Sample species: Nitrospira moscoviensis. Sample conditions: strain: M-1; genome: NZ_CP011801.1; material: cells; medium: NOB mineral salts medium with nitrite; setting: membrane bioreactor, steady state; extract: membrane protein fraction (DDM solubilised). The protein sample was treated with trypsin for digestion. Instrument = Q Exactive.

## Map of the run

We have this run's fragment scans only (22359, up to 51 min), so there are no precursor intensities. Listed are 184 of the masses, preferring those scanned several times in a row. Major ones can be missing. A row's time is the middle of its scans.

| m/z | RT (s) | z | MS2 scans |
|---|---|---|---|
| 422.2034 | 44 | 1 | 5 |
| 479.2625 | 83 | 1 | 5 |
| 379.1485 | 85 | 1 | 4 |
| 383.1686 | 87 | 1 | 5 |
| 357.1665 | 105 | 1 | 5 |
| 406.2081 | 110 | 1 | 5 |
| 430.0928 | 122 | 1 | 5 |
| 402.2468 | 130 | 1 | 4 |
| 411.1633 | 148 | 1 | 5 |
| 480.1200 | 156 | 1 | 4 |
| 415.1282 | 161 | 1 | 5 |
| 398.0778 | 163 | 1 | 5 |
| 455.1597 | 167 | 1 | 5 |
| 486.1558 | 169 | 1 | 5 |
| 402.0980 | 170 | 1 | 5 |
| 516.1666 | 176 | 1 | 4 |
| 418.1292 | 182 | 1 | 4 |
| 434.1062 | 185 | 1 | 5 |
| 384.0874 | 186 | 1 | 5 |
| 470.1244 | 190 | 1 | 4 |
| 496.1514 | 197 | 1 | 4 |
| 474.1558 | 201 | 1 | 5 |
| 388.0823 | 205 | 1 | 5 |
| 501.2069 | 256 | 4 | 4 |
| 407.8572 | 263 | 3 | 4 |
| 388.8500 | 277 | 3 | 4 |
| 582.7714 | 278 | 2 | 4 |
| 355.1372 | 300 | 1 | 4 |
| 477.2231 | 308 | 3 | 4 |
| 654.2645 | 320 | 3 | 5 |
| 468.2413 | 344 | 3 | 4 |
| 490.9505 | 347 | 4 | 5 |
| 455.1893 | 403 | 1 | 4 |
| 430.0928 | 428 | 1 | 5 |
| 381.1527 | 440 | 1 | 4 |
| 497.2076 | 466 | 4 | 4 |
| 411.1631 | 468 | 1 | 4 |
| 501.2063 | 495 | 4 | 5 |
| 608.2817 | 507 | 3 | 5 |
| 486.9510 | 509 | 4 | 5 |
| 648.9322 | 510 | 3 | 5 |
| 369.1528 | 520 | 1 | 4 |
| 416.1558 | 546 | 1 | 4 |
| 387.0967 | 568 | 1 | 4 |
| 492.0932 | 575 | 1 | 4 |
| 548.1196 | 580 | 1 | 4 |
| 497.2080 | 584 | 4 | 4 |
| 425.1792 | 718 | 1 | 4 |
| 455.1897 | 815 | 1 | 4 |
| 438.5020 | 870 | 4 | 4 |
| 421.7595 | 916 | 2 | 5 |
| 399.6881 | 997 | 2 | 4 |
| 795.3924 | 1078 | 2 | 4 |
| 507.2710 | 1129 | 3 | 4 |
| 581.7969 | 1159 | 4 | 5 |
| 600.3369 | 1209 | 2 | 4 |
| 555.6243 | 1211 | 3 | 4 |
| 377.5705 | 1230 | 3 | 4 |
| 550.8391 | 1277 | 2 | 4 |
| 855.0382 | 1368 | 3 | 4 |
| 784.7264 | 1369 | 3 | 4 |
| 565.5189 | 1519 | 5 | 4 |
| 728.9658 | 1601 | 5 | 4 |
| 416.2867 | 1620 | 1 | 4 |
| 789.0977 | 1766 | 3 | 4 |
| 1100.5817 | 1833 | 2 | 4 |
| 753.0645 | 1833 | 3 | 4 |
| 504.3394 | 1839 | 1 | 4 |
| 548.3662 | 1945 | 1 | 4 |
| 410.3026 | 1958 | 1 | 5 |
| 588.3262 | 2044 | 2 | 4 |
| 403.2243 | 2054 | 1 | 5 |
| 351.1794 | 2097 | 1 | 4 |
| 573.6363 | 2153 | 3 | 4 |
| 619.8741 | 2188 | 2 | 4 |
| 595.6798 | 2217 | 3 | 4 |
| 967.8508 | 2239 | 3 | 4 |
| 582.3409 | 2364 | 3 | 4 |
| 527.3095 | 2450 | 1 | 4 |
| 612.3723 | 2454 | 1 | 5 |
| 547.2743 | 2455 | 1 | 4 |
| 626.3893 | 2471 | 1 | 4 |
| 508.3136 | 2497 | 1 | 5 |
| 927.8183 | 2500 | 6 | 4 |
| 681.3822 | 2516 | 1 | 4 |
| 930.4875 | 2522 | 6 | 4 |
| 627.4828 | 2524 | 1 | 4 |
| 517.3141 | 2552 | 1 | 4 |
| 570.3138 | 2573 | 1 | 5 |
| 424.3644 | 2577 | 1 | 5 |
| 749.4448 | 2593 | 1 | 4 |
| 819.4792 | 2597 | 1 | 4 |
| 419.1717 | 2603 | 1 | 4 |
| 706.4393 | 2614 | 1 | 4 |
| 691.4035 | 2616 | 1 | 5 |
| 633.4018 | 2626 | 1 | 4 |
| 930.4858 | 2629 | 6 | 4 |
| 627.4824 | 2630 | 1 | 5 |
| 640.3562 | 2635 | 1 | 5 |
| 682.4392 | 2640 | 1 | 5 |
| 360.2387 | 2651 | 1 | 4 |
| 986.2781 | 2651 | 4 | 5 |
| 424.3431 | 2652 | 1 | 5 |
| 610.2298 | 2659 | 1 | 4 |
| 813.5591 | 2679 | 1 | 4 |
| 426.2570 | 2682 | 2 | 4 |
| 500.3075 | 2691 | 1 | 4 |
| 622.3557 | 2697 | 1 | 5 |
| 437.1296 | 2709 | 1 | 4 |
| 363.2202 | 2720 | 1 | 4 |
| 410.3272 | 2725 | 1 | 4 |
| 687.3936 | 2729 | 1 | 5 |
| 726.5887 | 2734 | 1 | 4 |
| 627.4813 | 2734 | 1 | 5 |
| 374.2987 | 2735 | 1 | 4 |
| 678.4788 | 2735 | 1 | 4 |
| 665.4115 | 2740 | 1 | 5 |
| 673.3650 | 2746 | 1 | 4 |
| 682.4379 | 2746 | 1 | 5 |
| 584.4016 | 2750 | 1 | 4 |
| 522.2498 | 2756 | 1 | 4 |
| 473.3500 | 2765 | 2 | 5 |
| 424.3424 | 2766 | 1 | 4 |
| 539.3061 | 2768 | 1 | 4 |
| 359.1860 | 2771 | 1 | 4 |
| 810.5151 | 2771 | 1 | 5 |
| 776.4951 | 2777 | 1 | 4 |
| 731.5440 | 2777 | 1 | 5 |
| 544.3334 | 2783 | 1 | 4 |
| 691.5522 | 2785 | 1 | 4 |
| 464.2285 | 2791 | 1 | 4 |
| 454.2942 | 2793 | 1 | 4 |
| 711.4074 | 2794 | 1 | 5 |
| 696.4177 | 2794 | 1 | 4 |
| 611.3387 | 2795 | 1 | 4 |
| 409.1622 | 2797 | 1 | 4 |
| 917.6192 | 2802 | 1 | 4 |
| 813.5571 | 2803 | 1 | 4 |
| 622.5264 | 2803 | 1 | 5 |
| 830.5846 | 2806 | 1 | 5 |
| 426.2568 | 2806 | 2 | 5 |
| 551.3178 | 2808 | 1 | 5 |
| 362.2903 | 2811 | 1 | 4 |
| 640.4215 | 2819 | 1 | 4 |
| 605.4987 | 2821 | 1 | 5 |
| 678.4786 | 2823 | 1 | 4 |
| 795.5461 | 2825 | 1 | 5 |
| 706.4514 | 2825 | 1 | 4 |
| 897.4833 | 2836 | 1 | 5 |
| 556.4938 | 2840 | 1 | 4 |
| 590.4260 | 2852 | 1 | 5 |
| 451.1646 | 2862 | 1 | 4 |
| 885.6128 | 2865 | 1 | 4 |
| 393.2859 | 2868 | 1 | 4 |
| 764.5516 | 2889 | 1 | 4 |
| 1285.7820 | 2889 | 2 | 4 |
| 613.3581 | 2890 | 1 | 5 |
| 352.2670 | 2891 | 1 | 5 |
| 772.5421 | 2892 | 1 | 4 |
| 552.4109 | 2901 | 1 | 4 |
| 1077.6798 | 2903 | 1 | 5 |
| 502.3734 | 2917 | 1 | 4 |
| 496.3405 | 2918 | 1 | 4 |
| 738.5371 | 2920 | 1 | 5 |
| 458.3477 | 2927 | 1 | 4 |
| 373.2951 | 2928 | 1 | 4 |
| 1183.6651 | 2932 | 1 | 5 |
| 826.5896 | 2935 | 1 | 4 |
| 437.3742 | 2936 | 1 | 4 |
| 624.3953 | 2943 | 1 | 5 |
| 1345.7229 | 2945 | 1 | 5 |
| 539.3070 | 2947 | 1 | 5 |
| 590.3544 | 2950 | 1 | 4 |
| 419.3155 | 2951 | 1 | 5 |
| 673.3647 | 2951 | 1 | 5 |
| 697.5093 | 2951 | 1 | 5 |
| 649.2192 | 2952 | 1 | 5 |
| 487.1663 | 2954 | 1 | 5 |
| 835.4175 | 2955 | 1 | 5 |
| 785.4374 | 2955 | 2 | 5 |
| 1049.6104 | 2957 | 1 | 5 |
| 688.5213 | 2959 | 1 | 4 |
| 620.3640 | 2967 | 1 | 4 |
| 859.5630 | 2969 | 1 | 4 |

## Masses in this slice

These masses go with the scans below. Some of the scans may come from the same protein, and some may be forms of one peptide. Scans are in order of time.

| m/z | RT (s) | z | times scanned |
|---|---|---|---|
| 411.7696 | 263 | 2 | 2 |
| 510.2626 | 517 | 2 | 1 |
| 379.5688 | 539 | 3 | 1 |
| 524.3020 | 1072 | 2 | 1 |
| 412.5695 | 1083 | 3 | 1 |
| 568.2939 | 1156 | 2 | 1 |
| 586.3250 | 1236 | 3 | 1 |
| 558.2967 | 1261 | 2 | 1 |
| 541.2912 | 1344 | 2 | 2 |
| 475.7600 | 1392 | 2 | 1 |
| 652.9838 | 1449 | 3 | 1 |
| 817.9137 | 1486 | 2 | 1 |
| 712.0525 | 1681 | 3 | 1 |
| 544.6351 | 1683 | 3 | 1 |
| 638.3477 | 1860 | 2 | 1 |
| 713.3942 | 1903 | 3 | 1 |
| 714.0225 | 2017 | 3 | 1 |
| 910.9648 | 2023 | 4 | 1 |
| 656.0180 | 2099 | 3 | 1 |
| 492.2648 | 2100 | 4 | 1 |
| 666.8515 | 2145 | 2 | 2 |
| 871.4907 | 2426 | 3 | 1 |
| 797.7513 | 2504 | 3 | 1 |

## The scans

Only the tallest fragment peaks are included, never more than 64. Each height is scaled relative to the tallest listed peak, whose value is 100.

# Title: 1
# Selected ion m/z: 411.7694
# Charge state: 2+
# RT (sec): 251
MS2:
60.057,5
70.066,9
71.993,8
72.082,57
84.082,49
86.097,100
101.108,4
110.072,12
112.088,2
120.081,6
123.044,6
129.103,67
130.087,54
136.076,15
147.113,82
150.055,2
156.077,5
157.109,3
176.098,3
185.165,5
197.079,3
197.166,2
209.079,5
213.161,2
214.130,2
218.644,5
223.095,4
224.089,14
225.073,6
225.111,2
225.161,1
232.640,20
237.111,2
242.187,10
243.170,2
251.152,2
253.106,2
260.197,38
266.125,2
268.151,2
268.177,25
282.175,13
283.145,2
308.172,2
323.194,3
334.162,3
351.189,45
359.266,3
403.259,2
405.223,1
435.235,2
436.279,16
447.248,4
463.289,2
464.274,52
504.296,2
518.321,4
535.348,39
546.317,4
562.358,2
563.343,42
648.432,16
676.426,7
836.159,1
Best match: RGHLVLK
Assignment confidence: 99%
Alternatives: nothing close
Labelled peaks:
- 86.097: L/I immonium
- 147.113: y1
- 129.103: y1-H2O
- 72.082: V immonium
- 130.087: y1-NH3
- 464.274: b4
- 84.082: K-NH3 immonium
- 351.189: b3
- 563.343: b5
- 535.348: a5
- 260.197: y2
- 232.640: b4++
- 436.279: a4
- 648.432: a6
- 282.175: b5++
- 110.072: H immonium
- 242.187: y2-H2O
- 676.426: b6
- 185.165: internal LV-CO
- 101.108: K immonium
- 447.248: b4-NH3
- 546.317: b5-NH3
- 359.266: y3
- 334.162: b3-NH3
- 323.194: a3
- 112.088: R-NH3 immonium
- 251.152: internal HL
- 243.170: y2-NH3
- 214.130: b2
- 403.259: parent-NH3++
- 213.161: internal LV
- 308.172: internal GHL

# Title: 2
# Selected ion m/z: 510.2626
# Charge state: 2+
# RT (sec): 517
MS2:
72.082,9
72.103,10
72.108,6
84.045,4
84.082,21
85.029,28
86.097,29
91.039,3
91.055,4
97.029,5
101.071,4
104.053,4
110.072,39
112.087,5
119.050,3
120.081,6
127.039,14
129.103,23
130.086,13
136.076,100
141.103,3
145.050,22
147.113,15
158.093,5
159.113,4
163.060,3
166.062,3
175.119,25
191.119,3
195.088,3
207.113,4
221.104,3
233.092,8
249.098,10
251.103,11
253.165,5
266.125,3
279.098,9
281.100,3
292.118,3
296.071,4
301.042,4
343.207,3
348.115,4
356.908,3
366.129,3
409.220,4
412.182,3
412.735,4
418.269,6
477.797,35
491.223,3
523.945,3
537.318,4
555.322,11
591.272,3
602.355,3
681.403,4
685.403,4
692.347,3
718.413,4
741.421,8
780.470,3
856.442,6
Best match: YDSVHGTLK
Assignment confidence: 99%
Alternatives: nothing close
Labelled peaks:
- 136.076: Y immonium
- 110.072: H immonium
- 86.097: L/I immonium
- 129.103: y1-H2O
- 84.082: K-NH3 immonium
- 147.113: y1
- 130.086: y1-NH3
- 251.103: a2
- 555.322: y5
- 279.098: b2
- 72.082: V immonium
- 741.421: y7
- 856.442: y8
- 418.269: y4
- 409.220: internal HGTL
- 348.115: b3-H2O
- 537.318: y5-H2O
- 366.129: b3
- 195.088: internal HG

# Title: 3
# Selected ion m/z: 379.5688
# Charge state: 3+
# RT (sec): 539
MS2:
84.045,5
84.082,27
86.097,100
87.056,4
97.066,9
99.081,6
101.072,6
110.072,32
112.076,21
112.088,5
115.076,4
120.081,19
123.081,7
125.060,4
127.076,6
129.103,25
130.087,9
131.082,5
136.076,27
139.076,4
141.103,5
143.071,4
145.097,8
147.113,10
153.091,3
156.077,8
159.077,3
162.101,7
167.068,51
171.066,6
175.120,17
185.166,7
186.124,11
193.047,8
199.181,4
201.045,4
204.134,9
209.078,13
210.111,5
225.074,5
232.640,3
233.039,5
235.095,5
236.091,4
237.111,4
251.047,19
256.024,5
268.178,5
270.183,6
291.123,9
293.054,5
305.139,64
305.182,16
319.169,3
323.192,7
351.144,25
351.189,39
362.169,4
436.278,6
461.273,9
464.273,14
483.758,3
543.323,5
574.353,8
Relative to scan 1, the neutral mass is about 314.16 Da heavier. Shared peaks include scan 1's b3, b4, b4++ and y1. Moved by the same mass: that scan's y2 to 574.353 (y5 here).
Best match: RGHLVLK[Formyl]TGK
Assignment confidence: 90%
Alternatives: nothing close
Labelled peaks:
- 86.097: L/I immonium
- 351.189: b3
- 110.072: H immonium
- 84.082: K-NH3 immonium
- 129.103: y1-H2O
- 305.182: y3
- 464.273: b4
- 186.124: y2-H2O
- 147.113: y1
- 461.273: y4
- 130.087: y1-NH3
- 204.134: y2
- 574.353: y5
- 323.192: a3
- 436.278: a4
- 112.088: R-NH3 immonium
- 232.640: b4++

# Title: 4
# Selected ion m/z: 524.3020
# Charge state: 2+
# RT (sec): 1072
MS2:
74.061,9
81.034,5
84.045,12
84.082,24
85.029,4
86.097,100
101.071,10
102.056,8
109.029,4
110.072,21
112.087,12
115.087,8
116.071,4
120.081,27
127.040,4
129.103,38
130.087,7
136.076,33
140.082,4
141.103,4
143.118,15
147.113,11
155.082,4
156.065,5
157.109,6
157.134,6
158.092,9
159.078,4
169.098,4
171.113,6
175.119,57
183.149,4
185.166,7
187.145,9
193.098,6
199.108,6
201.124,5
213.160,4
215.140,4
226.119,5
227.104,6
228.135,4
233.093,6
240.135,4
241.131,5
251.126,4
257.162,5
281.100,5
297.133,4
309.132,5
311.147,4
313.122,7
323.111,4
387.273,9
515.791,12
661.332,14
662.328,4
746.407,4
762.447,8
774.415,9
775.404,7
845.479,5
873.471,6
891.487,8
Best match: REVFELVR
Assignment confidence: 98%
Alternatives: nothing close
Labelled peaks:
- 86.097: L/I immonium
- 175.119: y1
- 120.081: F immonium
- 661.332: b5
- 112.087: R-NH3 immonium
- 515.791: parent-NH3++
- 84.045: E-H2O immonium
- 158.092: y1-NH3
- 387.273: y3
- 774.415: b6
- 891.487: y7
- 762.447: y6
- 102.056: E immonium
- 157.109: y1-H2O
- 873.471: b7
- 257.162: y2-NH3

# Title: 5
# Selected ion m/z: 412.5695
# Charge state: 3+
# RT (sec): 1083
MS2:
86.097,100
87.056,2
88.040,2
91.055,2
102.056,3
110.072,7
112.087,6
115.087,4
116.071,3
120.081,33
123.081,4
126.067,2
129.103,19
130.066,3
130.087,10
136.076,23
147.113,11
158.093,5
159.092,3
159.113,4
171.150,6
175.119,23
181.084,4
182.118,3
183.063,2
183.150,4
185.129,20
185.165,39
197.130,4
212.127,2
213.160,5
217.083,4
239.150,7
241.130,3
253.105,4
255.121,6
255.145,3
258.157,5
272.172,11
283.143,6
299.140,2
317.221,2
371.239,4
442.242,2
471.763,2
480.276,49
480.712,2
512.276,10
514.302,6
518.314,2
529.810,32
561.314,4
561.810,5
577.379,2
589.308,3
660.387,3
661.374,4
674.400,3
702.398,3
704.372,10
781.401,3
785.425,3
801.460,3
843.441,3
Best match: LVVRGEFLM[Oxidation]R
Assignment confidence: 90%
Alternatives: nothing close
Labelled peaks:
- 86.097: L/I immonium
- 480.276: y8-CH4SO++
- 185.165: a2
- 120.081: F immonium
- 529.810: y9-CH4SO++
- 175.119: y1
- 512.276: y8++
- 704.372: y6-CH4SO
- 283.143: y4-NH3++
- 112.087: R-NH3 immonium
- 258.157: y2-CH4SO
- 158.093: y1-NH3
- 213.160: b2
- 561.810: y9++
- 371.239: y3-CH4SO
- 801.460: b7
- 102.056: E immonium
- 442.242: internal VRGE

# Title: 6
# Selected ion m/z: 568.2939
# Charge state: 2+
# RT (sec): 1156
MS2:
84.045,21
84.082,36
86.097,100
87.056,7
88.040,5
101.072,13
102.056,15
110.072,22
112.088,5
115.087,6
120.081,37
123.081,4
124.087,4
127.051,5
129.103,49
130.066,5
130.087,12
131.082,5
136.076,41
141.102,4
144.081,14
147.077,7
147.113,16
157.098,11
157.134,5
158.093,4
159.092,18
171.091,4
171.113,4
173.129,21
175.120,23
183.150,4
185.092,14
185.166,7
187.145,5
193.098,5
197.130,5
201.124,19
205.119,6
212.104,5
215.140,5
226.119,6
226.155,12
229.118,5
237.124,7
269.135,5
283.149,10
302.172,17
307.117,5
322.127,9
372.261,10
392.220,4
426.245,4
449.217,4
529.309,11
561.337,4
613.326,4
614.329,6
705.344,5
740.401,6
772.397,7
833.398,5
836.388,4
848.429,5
Best match: SLVSM[Oxidation]ANELR
Assignment confidence: 90%
Alternatives: nothing close
Labelled peaks:
- 86.097: L/I immonium
- 175.120: y1
- 173.129: a2
- 84.045: E-H2O immonium
- 201.124: b2
- 102.056: E immonium
- 772.397: y7-CH4SO
- 87.056: N immonium
- 112.088: R-NH3 immonium
- 158.093: y1-NH3
- 836.388: y7

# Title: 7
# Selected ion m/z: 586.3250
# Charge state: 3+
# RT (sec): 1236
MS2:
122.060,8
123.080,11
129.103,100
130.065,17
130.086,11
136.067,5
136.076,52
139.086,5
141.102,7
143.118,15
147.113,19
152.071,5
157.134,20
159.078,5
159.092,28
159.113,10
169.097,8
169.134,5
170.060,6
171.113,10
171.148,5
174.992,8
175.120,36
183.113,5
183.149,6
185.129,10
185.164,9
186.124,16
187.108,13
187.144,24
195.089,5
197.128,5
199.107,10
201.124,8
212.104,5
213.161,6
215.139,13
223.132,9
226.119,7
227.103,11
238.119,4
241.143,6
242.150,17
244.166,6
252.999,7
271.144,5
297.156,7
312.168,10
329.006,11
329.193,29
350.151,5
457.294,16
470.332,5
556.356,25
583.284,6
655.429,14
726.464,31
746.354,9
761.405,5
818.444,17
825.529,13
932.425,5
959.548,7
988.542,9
Best match: GKGNPEYWVAVVKPGR
Assignment confidence: 99%
Alternatives: nothing close
Labelled peaks:
- 136.076: Y immonium
- 175.120: y1
- 726.464: y7
- 329.193: y3
- 159.092: W immonium
- 556.356: y5
- 457.294: y4
- 186.124: b2
- 655.429: y6
- 825.529: y8
- 312.168: y3-NH3
- 746.354: b7
- 169.097: b2-NH3
- 226.119: b3-NH3
- 583.284: b6
- 932.425: b8

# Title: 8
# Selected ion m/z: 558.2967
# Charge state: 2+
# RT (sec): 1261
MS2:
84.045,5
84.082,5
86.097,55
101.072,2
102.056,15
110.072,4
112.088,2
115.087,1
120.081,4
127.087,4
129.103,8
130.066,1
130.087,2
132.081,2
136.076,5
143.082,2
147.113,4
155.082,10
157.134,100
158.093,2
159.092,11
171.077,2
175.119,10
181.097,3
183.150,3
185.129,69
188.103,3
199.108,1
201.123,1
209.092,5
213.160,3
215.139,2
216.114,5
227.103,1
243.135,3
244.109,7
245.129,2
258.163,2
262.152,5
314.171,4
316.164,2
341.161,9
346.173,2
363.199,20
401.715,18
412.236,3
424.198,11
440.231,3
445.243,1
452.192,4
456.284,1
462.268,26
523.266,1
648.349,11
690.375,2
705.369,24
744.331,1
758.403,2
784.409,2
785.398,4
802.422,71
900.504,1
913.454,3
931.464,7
Best match: ALEPGWVTSR
Assignment confidence: 99%
Alternatives: nothing close
Labelled peaks:
- 157.134: a2
- 802.422: y7
- 185.129: b2
- 86.097: L/I immonium
- 462.268: y4
- 705.369: y6
- 363.199: y3
- 401.715: y7++
- 102.056: E immonium
- 159.092: W immonium
- 648.349: y5
- 175.119: y1
- 155.082: internal PG
- 341.161: internal PGW
- 931.464: y8
- 244.109: internal GW
- 209.092: internal EP-H2O
- 262.152: y2
- 84.045: E-H2O immonium
- 216.114: internal GW-CO
- 127.087: internal PG-CO
- 314.171: b3
- 785.398: y7-NH3
- 913.454: y8-H2O
- 440.231: internal PGWV
- 243.135: internal LE
- 346.173: y3-NH3
- 158.093: y1-NH3
- 316.164: y5-NH3++
- 215.139: internal LE-CO
- 784.409: y7-H2O
- 112.088: R-NH3 immonium
- 445.243: y4-NH3
- 201.123: internal VT
- 199.108: internal EP-CO
- 227.103: internal EP

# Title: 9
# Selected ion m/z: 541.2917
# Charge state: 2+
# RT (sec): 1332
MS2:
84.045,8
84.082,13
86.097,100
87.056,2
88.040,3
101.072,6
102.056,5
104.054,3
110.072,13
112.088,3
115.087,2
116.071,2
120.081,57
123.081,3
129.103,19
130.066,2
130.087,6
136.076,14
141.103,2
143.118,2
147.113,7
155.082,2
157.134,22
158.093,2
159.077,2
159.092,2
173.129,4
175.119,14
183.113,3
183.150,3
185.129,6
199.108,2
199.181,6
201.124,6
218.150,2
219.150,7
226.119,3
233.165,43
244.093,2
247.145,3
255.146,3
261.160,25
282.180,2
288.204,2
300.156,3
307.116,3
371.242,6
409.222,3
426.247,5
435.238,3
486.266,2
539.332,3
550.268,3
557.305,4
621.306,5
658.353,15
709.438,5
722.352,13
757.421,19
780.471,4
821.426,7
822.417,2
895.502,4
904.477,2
Best match: LFVTADM[Oxidation]LR
Assignment confidence: 99%
Alternatives: nothing close
Labelled peaks:
- 86.097: L/I immonium
- 120.081: F immonium
- 233.165: a2
- 261.160: b2
- 757.421: y7-CH4SO
- 658.353: y6-CH4SO
- 175.119: y1
- 722.352: y6
- 821.426: y7
- 219.150: internal FV-CO
- 201.124: internal VT
- 371.242: y3-CH4SO
- 621.306: y5
- 173.129: internal VT-CO
- 557.305: y5-CH4SO
- 104.054: M immonium
- 183.113: internal VT-H2O
- 435.238: y3
- 550.268: y4
- 112.088: R-NH3 immonium
- 247.145: internal FV
- 88.040: D immonium
- 158.093: y1-NH3
- 486.266: y4-CH4SO
- 288.204: y2
Probable second peptide in the scan: AIDAGILPGPR (2+, m/z 540.32): b2 185.129, b3 300.156, y4 426.247, y5 539.332, y7 709.438, y8 780.471, y9 895.502

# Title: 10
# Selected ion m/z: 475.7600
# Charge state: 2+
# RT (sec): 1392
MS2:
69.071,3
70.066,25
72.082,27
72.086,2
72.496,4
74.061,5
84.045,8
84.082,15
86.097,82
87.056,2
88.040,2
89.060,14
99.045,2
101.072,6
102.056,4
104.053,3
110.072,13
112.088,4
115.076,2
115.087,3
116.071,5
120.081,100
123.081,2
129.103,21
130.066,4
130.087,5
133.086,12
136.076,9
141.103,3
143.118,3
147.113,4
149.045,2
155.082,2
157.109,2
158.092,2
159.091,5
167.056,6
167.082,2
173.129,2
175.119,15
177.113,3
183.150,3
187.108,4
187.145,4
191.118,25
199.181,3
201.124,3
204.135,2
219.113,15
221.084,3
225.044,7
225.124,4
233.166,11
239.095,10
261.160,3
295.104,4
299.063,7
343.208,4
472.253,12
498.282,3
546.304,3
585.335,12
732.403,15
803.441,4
Best match: FAFIERAP
Assignment confidence: 99%
Alternatives: nothing close
Labelled peaks:
- 120.081: F immonium
- 86.097: L/I immonium
- 191.118: a2
- 70.066: P immonium
- 219.113: b2
- 732.403: y6
- 472.253: y4
- 585.335: y5
- 233.166: internal FI-CO
- 84.045: E-H2O immonium
- 116.071: y1
- 102.056: E immonium
- 343.208: y3
- 187.108: y2
- 803.441: y7
- 112.088: R-NH3 immonium
- 546.304: internal FIER
- 261.160: internal FI

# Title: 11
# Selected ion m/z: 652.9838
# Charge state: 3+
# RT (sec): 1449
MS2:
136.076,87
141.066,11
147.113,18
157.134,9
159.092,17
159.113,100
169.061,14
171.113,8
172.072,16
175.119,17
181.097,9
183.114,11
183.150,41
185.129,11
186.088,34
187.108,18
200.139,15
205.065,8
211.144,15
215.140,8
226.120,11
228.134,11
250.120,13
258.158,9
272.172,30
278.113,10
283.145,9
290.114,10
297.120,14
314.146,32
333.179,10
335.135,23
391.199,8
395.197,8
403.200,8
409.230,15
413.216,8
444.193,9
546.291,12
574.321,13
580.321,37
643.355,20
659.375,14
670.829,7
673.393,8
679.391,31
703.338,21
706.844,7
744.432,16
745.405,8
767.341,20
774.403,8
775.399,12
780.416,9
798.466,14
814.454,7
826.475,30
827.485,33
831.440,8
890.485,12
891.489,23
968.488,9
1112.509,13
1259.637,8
Best match: SVGNYIALEDKPGDM[Oxidation]FGK
Assignment confidence: 60%
Alternatives: nothing close
Labelled peaks:
- 159.113: a2
- 136.076: Y immonium
- 335.135: internal GNY
- 703.338: y7-CH4SO
- 767.341: y7
- 147.113: y1
- 187.108: b2
- 226.120: b3-H2O
- 391.199: internal NYI
- 831.440: y8-CH4SO

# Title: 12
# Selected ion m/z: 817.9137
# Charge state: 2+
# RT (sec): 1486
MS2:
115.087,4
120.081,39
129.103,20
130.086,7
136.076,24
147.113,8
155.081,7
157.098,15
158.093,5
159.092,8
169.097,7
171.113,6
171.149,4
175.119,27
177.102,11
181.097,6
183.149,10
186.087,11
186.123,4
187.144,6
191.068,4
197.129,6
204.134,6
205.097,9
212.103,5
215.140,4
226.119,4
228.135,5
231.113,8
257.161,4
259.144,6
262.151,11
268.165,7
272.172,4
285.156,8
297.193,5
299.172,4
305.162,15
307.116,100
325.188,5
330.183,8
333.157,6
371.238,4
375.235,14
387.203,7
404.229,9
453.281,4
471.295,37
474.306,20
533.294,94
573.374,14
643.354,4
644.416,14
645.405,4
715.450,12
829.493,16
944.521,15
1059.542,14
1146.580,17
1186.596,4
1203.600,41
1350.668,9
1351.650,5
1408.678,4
Best match: VGAGFGSDDNAAVVLSR
Assignment confidence: 99%
Alternatives: nothing close
Labelled peaks:
- 1203.600: y12
- 120.081: F immonium
- 175.119: y1
- 474.306: y4
- 129.103: a2
- 1146.580: y11
- 829.493: y8
- 157.098: b2
- 944.521: y9
- 1059.542: y10
- 644.416: y6
- 375.235: y3
- 573.374: y5
- 715.450: y7
- 262.151: y2
- 186.087: internal GAG
- 1350.668: y13
- 285.156: b4
- 333.157: internal GAGF
- 158.093: y1-NH3
- 228.135: b3
- 257.161: a4

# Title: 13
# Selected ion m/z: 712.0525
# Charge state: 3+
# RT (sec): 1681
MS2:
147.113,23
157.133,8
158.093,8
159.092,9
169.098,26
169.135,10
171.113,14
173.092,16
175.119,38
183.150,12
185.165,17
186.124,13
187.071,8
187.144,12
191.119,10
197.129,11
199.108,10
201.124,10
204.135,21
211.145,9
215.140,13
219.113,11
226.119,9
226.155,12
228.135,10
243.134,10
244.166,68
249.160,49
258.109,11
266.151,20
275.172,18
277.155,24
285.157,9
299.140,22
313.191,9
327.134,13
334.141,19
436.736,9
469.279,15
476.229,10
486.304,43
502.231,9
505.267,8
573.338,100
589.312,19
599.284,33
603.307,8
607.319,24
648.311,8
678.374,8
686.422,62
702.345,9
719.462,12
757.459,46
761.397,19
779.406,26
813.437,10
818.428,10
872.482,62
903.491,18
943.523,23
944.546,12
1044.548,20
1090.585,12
Best match: ATPTGHTLPPAFADAISPTLR
Assignment confidence: 99%
Alternatives: nothing close
Labelled peaks:
- 573.338: y5
- 872.482: y8
- 686.422: y6
- 757.459: y7
- 486.304: y4
- 175.119: y1
- 599.284: internal PPAFAD
- 169.098: internal PA
- 779.406: b8
- 607.319: internal PTGHTL
- 943.523: y9
- 266.151: internal PPA
- 1044.548: b11
- 761.397: b8-H2O
- 334.141: internal FAD
- 173.092: b2
- 469.279: y4-NH3
- 171.113: internal TP-CO
- 215.140: internal TL
- 186.124: y3-H2O++
- 183.150: internal LP-CO
- 187.144: internal TL-CO
- 1090.585: y10
- 219.113: internal AF
- 258.109: internal ADA
- 197.129: internal TL-H2O
- 191.119: internal AF-CO
- 199.108: internal TP
- 201.124: internal IS
- 502.231: internal PAFAD
- 211.145: internal LP
- 158.093: y1-NH3
- 187.071: internal AD
- 678.374: y13++
- 648.311: b7-H2O

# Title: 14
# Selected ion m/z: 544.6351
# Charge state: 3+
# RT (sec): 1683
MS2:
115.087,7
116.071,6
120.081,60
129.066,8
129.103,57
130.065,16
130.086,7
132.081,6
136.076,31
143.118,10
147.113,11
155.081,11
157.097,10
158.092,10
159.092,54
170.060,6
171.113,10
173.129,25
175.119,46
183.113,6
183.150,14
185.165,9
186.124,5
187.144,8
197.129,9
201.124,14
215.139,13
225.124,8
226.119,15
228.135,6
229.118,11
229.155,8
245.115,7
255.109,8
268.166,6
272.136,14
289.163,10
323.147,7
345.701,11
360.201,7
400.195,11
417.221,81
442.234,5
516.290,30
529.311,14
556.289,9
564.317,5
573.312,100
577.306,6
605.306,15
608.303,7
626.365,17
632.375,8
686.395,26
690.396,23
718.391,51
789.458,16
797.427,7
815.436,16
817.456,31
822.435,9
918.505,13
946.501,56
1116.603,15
Best match: AVRN[Deamidated]YLVELGVGANR
Assignment confidence: 98%
Alternatives: nothing close
Labelled peaks:
- 573.312: y6
- 417.221: y4
- 129.103: internal GV-CO
- 946.501: b8
- 718.391: b6
- 175.119: y1
- 817.456: b7
- 136.076: Y immonium
- 516.290: y5
- 686.395: y7
- 690.396: a6
- 815.436: y8
- 789.458: a7
- 605.306: b5
- 1116.603: b10
- 201.124: internal VE-CO
- 272.136: y2-NH3
- 918.505: a8
- 229.118: internal VE
- 400.195: y4-NH3
- 157.097: internal GV
- 143.118: a2
- 158.092: y1-NH3
- 171.113: b2
- 289.163: y2
- 556.289: y6-NH3
- 129.066: internal GA
- 360.201: y3
- 797.427: y8-H2O
- 228.135: internal VGA
- 577.306: a5

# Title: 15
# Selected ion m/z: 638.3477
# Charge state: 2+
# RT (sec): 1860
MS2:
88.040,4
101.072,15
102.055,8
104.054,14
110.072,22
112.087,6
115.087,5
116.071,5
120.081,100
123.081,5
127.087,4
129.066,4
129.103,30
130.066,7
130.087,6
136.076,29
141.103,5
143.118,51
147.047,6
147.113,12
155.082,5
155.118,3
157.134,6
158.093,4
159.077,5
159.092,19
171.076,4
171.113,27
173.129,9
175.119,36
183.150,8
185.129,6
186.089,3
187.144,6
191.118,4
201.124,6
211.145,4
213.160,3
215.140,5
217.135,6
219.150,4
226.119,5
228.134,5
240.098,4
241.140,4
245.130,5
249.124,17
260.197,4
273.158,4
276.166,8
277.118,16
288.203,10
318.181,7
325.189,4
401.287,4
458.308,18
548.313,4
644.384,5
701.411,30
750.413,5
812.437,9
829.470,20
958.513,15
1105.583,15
Best match: AVFEQGWGLIR
Assignment confidence: 99%
Alternatives: nothing close
Labelled peaks:
- 120.081: F immonium
- 143.118: a2
- 175.119: y1
- 701.411: y6
- 171.113: b2
- 829.470: y7
- 159.092: W immonium
- 458.308: y4
- 249.124: internal FE-CO
- 277.118: internal FE
- 1105.583: y9
- 101.072: Q immonium
- 958.513: y8
- 288.203: y2
- 812.437: y7-NH3
- 102.055: E immonium
- 318.181: b3
- 112.087: R-NH3 immonium
- 644.384: y5
- 158.093: y1-NH3
- 401.287: y3
- 186.089: internal QG

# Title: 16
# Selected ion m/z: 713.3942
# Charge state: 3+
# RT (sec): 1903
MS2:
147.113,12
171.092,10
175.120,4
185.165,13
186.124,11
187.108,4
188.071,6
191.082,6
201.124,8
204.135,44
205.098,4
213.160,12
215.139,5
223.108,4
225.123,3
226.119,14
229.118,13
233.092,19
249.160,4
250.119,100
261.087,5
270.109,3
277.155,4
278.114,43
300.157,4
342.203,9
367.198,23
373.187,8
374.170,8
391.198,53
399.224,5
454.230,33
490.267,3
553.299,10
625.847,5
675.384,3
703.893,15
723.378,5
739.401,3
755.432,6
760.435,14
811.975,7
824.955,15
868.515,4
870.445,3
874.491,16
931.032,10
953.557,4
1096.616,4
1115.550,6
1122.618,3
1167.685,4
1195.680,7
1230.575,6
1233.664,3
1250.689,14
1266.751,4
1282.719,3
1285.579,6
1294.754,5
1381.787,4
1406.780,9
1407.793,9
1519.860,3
Best match: NYLVELGVGANRLSVVSYGK
Assignment confidence: 99%
Alternatives: nothing close
Labelled peaks:
- 250.119: a2
- 391.198: b3
- 204.135: y2
- 278.114: b2
- 454.230: y4
- 367.198: y3
- 874.491: y17++
- 703.893: y14++
- 824.955: y16++
- 1250.689: y12
- 760.435: y15++
- 185.165: internal LV-CO
- 229.118: internal VE
- 147.113: y1
- 213.160: internal LV
- 186.124: y2-H2O
- 553.299: y5
- 931.032: y18++
- 342.203: internal LVE
- 1407.793: y14 isotope
- 1406.780: y14
- 373.187: b3-H2O
- 374.170: b3-NH3
- 201.124: internal LS
- 261.087: b2-NH3
- 625.847: y12++
- 399.224: internal VELG
- 187.108: y2-NH3
- 277.155: y5++
- 300.157: internal ELG
- 739.401: y7
- 675.384: y13++
- 490.267: b4
- 1233.664: y12-NH3
- 1519.860: y15

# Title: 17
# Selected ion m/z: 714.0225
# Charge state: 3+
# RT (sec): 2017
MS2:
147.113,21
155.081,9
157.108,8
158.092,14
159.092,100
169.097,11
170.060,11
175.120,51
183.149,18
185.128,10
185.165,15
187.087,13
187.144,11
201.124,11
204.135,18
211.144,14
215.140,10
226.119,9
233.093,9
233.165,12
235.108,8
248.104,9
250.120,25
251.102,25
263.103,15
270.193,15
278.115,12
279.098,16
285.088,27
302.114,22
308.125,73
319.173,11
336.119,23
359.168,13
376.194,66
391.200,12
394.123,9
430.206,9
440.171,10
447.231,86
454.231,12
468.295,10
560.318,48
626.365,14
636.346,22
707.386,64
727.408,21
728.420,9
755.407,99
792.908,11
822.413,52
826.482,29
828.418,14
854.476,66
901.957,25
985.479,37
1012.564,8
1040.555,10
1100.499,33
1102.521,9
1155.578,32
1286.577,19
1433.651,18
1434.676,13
Best match: RLPTGTEVWDYDFLAGGSR
Assignment confidence: 99%
Alternatives: nothing close
Labelled peaks:
- 159.092: W immonium
- 755.407: b7
- 447.231: y5
- 376.194: y4
- 854.476: b8
- 707.386: y7
- 822.413: y8
- 175.120: y1
- 560.318: y6
- 985.479: y9
- 1100.499: y10
- 1155.578: b10
- 826.482: a8
- 251.102: internal DY-CO
- 302.114: internal WD
- 727.408: a7
- 1286.577: y11
- 183.149: internal LP-CO
- 279.098: internal DY
- 270.193: b2
- 263.103: internal DF
- 158.092: y1-NH3
- 211.144: internal LP
- 626.365: b6
- 359.168: y4-NH3
- 319.173: y3
- 468.295: b4
- 1040.555: b9
- 185.128: internal LA
- 430.206: y5-NH3
- 394.123: internal DYD
- 1012.564: a9
- 157.108: y1-H2O
- 235.108: internal DF-CO

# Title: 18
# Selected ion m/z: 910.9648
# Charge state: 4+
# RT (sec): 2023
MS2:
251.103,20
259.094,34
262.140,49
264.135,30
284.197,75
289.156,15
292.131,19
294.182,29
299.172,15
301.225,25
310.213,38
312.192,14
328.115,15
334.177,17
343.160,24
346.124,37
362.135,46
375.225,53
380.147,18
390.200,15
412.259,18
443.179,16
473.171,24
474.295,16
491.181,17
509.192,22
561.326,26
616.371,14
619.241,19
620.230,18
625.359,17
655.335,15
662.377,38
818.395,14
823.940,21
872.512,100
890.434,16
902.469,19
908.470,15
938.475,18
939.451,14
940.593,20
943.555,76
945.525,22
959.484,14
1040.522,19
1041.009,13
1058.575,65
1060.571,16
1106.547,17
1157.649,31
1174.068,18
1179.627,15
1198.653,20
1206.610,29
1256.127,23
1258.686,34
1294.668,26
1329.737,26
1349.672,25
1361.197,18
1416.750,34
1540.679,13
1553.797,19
Best match: GILQYSEEPIVSIDQKGDDHSATVDAPLTSVIDK
Assignment confidence: 99%
Alternatives: nothing close
Labelled peaks:
- 872.512: y8
- 943.555: y9
- 284.197: b3
- 1058.575: y10
- 375.225: y3
- 262.140: y2
- 362.135: internal YSE-H2O
- 662.377: y6
- 310.213: internal PIV
- 346.124: internal SEE
- 259.094: internal EE
- 1416.750: y14
- 1258.686: y12
- 1157.649: y11
- 264.135: internal QY-CO
- 294.182: internal PLT-H2O
- 1206.610: y23++
- 561.326: y5
- 1329.737: y13
- 1349.672: b25++
- 1256.127: y24++
- 509.192: internal YSEE
- 251.103: internal YS
- 1040.522: y20-NH3++
- 292.131: internal QY
- 1553.797: y15
- 1361.197: y26++
- 380.147: internal YSE
- 412.259: b4
- 625.359: internal PIVSID
- 1106.547: y21++
- 443.179: internal SEEP
- 474.295: y4
- 328.115: internal SEE-H2O
- 312.192: internal PLT

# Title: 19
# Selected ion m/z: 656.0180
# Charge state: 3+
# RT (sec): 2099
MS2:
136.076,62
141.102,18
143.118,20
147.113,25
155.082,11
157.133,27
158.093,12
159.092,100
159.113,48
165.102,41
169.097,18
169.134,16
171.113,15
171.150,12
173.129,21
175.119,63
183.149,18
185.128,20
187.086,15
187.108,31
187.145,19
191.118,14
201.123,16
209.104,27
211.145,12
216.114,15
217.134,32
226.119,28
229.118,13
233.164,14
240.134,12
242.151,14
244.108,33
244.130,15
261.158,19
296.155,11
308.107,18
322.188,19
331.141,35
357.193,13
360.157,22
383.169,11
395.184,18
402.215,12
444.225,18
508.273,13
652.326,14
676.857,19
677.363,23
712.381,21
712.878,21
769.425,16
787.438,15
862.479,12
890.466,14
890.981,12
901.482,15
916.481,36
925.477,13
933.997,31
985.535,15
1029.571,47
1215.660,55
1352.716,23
Best match: VSGWLAHWLEQLRENK
Assignment confidence: 99%
Alternatives: nothing close
Labelled peaks:
- 159.092: W immonium
- 1215.660: y9
- 159.113: a2
- 1029.571: y8
- 916.481: y7
- 331.141: internal SGW
- 244.108: internal GW
- 933.997: y15++
- 187.108: b2
- 226.119: b3-H2O
- 157.133: internal LA-CO
- 209.104: internal AH
- 147.113: y1
- 1352.716: y10
- 677.363: y10++ isotope
- 712.878: y11++ isotope
- 712.381: y11++
- 185.128: internal LA
- 676.857: y10++
- 322.188: internal LAH
- 261.158: y2
- 395.184: internal AHW
- 169.097: b2-H2O
- 444.225: internal SGWL
- 769.425: y6-H2O
- 216.114: internal GW-CO
- 787.438: y6
- 244.130: b3
- 187.086: y3-NH3++
- 890.466: y14++
- 242.151: internal QL
- 925.477: y15-NH3++
- 357.193: internal GWL

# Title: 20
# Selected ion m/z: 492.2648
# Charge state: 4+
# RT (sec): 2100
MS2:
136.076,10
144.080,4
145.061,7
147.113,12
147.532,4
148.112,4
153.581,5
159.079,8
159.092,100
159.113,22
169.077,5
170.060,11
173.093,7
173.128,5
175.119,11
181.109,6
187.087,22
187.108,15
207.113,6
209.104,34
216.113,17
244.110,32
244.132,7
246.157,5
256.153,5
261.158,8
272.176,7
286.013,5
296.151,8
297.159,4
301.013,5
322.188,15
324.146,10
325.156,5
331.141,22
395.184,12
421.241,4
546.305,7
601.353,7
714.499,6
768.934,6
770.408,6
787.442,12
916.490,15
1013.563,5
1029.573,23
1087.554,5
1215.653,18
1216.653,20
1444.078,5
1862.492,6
The same neutral mass as scan 19, at another charge and at about the same time. Recurring here: that scan's b2, b3, y1, y2, y6, y7, y8 and y9.
Best match: VSGWLAHWLEQLRENK
Assignment confidence: 99%
Alternatives: nothing close
Labelled peaks:
- 159.092: W immonium
- 209.104: internal AH
- 244.110: internal GW
- 1029.573: y8
- 159.113: a2
- 187.087: y3-NH3++
- 331.141: internal SGW
- 1216.653: y9 isotope
- 1215.653: y9
- 216.113: internal GW-CO
- 322.188: internal LAH
- 187.108: b2
- 916.490: y7
- 395.184: internal AHW
- 787.442: y6
- 147.113: y1
- 324.146: internal HW
- 296.151: internal HW-CO
- 261.158: y2
- 244.132: b3
- 145.061: internal SG
- 546.305: y4
- 770.408: y6-NH3
- 181.109: internal AH-CO

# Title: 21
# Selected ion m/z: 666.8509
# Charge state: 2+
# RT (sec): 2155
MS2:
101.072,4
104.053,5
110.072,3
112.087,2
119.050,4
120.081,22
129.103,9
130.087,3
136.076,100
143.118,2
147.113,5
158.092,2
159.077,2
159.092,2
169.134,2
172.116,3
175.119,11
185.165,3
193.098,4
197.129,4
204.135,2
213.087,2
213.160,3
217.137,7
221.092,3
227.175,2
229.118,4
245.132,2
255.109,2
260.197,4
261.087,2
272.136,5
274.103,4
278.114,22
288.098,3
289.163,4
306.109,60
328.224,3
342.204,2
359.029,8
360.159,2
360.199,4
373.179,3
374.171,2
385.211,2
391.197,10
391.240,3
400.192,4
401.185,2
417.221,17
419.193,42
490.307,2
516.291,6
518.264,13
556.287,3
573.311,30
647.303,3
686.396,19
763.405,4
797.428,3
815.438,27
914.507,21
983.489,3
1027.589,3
Compared with scan 14, this peptide measures about 299.20 Da lighter. Recurring here: that scan's y1, y2, y3, y4, y5, y6, y7 and y8. Moved by the same mass: scan 14's b5 to 306.109 (b2 here), b6 to 419.193 (b3 here), b7 to 518.264 (b4 here), b8 to 647.303 (b5 here).
Best match: [Formyl]-NYLVELGVGANR
Assignment confidence: 90%
Alternatives: nothing close
Labelled peaks:
- 136.076: Y immonium
- 306.109: b2
- 419.193: b3
- 573.311: y6
- 815.438: y8
- 278.114: a2
- 914.507: y9
- 686.396: y7
- 417.221: y4
- 518.264: b4
- 175.119: y1
- 391.197: a3
- 516.291: y5
- 272.136: y2-NH3
- 360.199: y3
- 229.118: internal VE
- 289.163: y2
- 400.192: y4-NH3
- 647.303: b5
- 288.098: b2-H2O
- 556.287: y6-NH3
- 797.428: y8-H2O
- 185.165: internal LV-CO
- 213.160: internal LV
- 1027.589: y10
- 158.092: y1-NH3
- 342.204: internal LVE
- 401.185: b3-H2O
- 112.087: R-NH3 immonium

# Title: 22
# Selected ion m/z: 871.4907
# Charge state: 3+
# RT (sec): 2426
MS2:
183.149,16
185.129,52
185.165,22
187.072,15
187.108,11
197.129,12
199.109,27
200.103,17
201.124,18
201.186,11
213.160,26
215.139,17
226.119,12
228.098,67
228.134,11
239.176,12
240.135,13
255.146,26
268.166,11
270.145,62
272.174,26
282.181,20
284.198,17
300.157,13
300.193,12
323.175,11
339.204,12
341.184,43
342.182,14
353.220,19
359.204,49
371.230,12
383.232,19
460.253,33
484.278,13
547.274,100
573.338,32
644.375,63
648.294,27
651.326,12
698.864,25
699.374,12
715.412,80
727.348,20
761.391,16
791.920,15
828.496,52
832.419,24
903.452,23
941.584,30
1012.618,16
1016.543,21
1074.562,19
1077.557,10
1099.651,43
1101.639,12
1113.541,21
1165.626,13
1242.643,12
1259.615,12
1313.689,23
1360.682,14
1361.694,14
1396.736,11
Best match: IAVSVEFGRDPAATVSALLAALTSPR
Assignment confidence: 99%
Alternatives: nothing close
Labelled peaks:
- 715.412: y7
- 644.375: y6
- 185.129: b2
- 828.496: y8
- 359.204: y3
- 341.184: internal PAAT
- 1099.651: y11
- 460.253: y4
- 573.338: y5
- 941.584: y9
- 255.146: y2-NH3
- 272.174: y2
- 698.864: b14-H2O++
- 1313.689: b13
- 1074.562: b10
- 353.220: b4-H2O
- 201.124: internal TV
- 215.139: internal LT
- 284.198: b3
- 1012.618: y10
- 791.920: b16-H2O++
- 342.182: y3-NH3
- 240.135: internal PAA
- 1242.643: b12
- 371.230: b4
- 197.129: internal LT-H2O
- 1396.736: b14-H2O
- 187.108: internal VS

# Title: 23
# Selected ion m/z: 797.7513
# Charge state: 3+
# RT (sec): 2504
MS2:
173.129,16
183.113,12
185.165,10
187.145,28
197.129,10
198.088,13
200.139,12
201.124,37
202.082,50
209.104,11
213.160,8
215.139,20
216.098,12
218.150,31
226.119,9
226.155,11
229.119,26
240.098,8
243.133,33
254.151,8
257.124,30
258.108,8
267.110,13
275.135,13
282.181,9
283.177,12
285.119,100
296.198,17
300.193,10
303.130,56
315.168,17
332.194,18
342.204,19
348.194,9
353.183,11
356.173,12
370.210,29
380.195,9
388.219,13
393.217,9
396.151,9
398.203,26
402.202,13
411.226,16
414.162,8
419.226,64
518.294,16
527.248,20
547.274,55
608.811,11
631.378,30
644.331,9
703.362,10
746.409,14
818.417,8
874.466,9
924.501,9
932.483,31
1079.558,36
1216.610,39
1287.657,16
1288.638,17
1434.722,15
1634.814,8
Best match: SGGTIEVLSLFAHFWDLVSNAK
Assignment confidence: 99%
Alternatives: nothing close
Labelled peaks:
- 285.119: b4-H2O
- 419.226: y4
- 303.130: b4
- 202.082: b3
- 1216.610: y10
- 201.124: y2-NH3
- 1079.558: y9
- 243.133: internal IE
- 932.483: y8
- 218.150: y2
- 631.378: y6
- 187.145: internal TI-CO
- 229.119: internal EV
- 398.203: b5-H2O
- 215.139: internal TI
- 527.248: b6-H2O
- 342.204: internal IEV
- 332.194: y3
- 315.168: y3-NH3
- 518.294: y5
- 1287.657: y11
- 1434.722: y12
- 746.409: y7
- 198.088: internal GGT-H2O
- 275.135: a4
- 402.202: y4-NH3
- 216.098: internal GGT
- 356.173: internal FAH
- 200.139: y2-H2O
- 608.811: y10++
- 209.104: internal AH
- 185.165: internal VL-CO
- 197.129: internal TI-H2O
- 300.193: internal VLS
- 874.466: y15++
- 644.331: b7
- 348.194: internal SLF
- 282.181: internal VLS-H2O
- 213.160: internal VL

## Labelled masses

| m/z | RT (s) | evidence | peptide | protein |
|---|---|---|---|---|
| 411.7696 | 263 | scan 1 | RGHLVLK | pal |
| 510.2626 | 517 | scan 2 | YDSVHGTLK | gapA |
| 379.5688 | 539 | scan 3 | RGHLVLK[Formyl]TGK | pal |
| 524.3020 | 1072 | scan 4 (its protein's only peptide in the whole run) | REVFELVR | mgtE (rests on one peptide) |
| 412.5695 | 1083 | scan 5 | LVVRGEFLM[Oxidation]R | rplP |
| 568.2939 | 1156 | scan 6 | SLVSM[Oxidation]ANELR | Glucose-6-phosphate isomerase (A0A0K2G769) |
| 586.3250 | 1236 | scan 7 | GKGNPEYWVAVVKPGR | rplP |
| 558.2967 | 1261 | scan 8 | ALEPGWVTSR | rplP |
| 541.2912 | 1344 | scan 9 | LFVTADM[Oxidation]LR | tyrS |
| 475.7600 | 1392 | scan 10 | FAFIERAP | tyrS |
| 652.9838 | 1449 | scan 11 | SVGNYIALEDKPGDM[Oxidation]FGK (uncertain) | tyrS, if the peptide is right |
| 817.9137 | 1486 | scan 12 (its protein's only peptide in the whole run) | VGAGFGSDDNAAVVLSR | coaBC (rests on one peptide) |
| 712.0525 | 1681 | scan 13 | ATPTGHTLPPAFADAISPTLR | Glucose-6-phosphate isomerase (A0A0K2G769) |
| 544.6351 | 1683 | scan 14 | AVRN[Deamidated]YLVELGVGANR | pal |
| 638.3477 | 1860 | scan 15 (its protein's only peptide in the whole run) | AVFEQGWGLIR | manB (rests on one peptide) |
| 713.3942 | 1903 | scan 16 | NYLVELGVGANRLSVVSYGK | pal |
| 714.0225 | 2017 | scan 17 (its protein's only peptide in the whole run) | RLPTGTEVWDYDFLAGGSR | Lipoprotein SmpA/OmlA domain-containing protein (A0A0K2GJQ8) (rests on one peptide) |
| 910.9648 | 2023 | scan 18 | GILQYSEEPIVSIDQKGDDHSATVDAPLTSVIDK | gapA |
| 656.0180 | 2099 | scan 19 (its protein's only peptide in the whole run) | VSGWLAHWLEQLRENK | gltA (rests on one peptide) |
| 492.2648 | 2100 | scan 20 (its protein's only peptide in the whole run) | VSGWLAHWLEQLRENK | gltA (rests on one peptide) |
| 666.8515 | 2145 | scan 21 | [Formyl]-NYLVELGVGANR | pal |
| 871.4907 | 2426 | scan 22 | IAVSVEFGRDPAATVSALLAALTSPR | Glucose-6-phosphate isomerase (A0A0K2G769) |
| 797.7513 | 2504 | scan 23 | SGGTIEVLSLFAHFWDLVSNAK | Glucose-6-phosphate isomerase (A0A0K2G769) |

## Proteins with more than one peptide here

- Scans 1, 3, 14, 16 and 21: 5 peptides of Peptidoglycan-associated protein (pal, A0A0K2GHI3). These scans cover residues 197-219 and 237-246 of its 246 residues.
- Scans 2 and 18: 2 peptides of Glyceraldehyde-3-phosphate dehydrogenase (gapA, A0A0K2G8Y1). These scans cover residues 47-55 and 271-304 of its 337 residues.
- Scans 5, 7 and 8: 3 peptides of Large ribosomal subunit protein uL16 (rplP, A0A0K2G9J2). These scans cover residues 36-45, 86-101 and 131-140 of its 144 residues.
- Scans 6, 13, 22 and 23: 4 peptides of Glucose-6-phosphate isomerase (NITMOv2_0275, A0A0K2G769). These scans cover residues 2-22, 70-79, 142-163 and 522-547 of its 564 residues.
- Scans 9 and 10: 2 peptides of Tyrosine--tRNA ligase (tyrS, A0A0K2GCB0). These scans cover residues 325-333 and 396-403 of its 403 residues. Scan 11 may belong here too.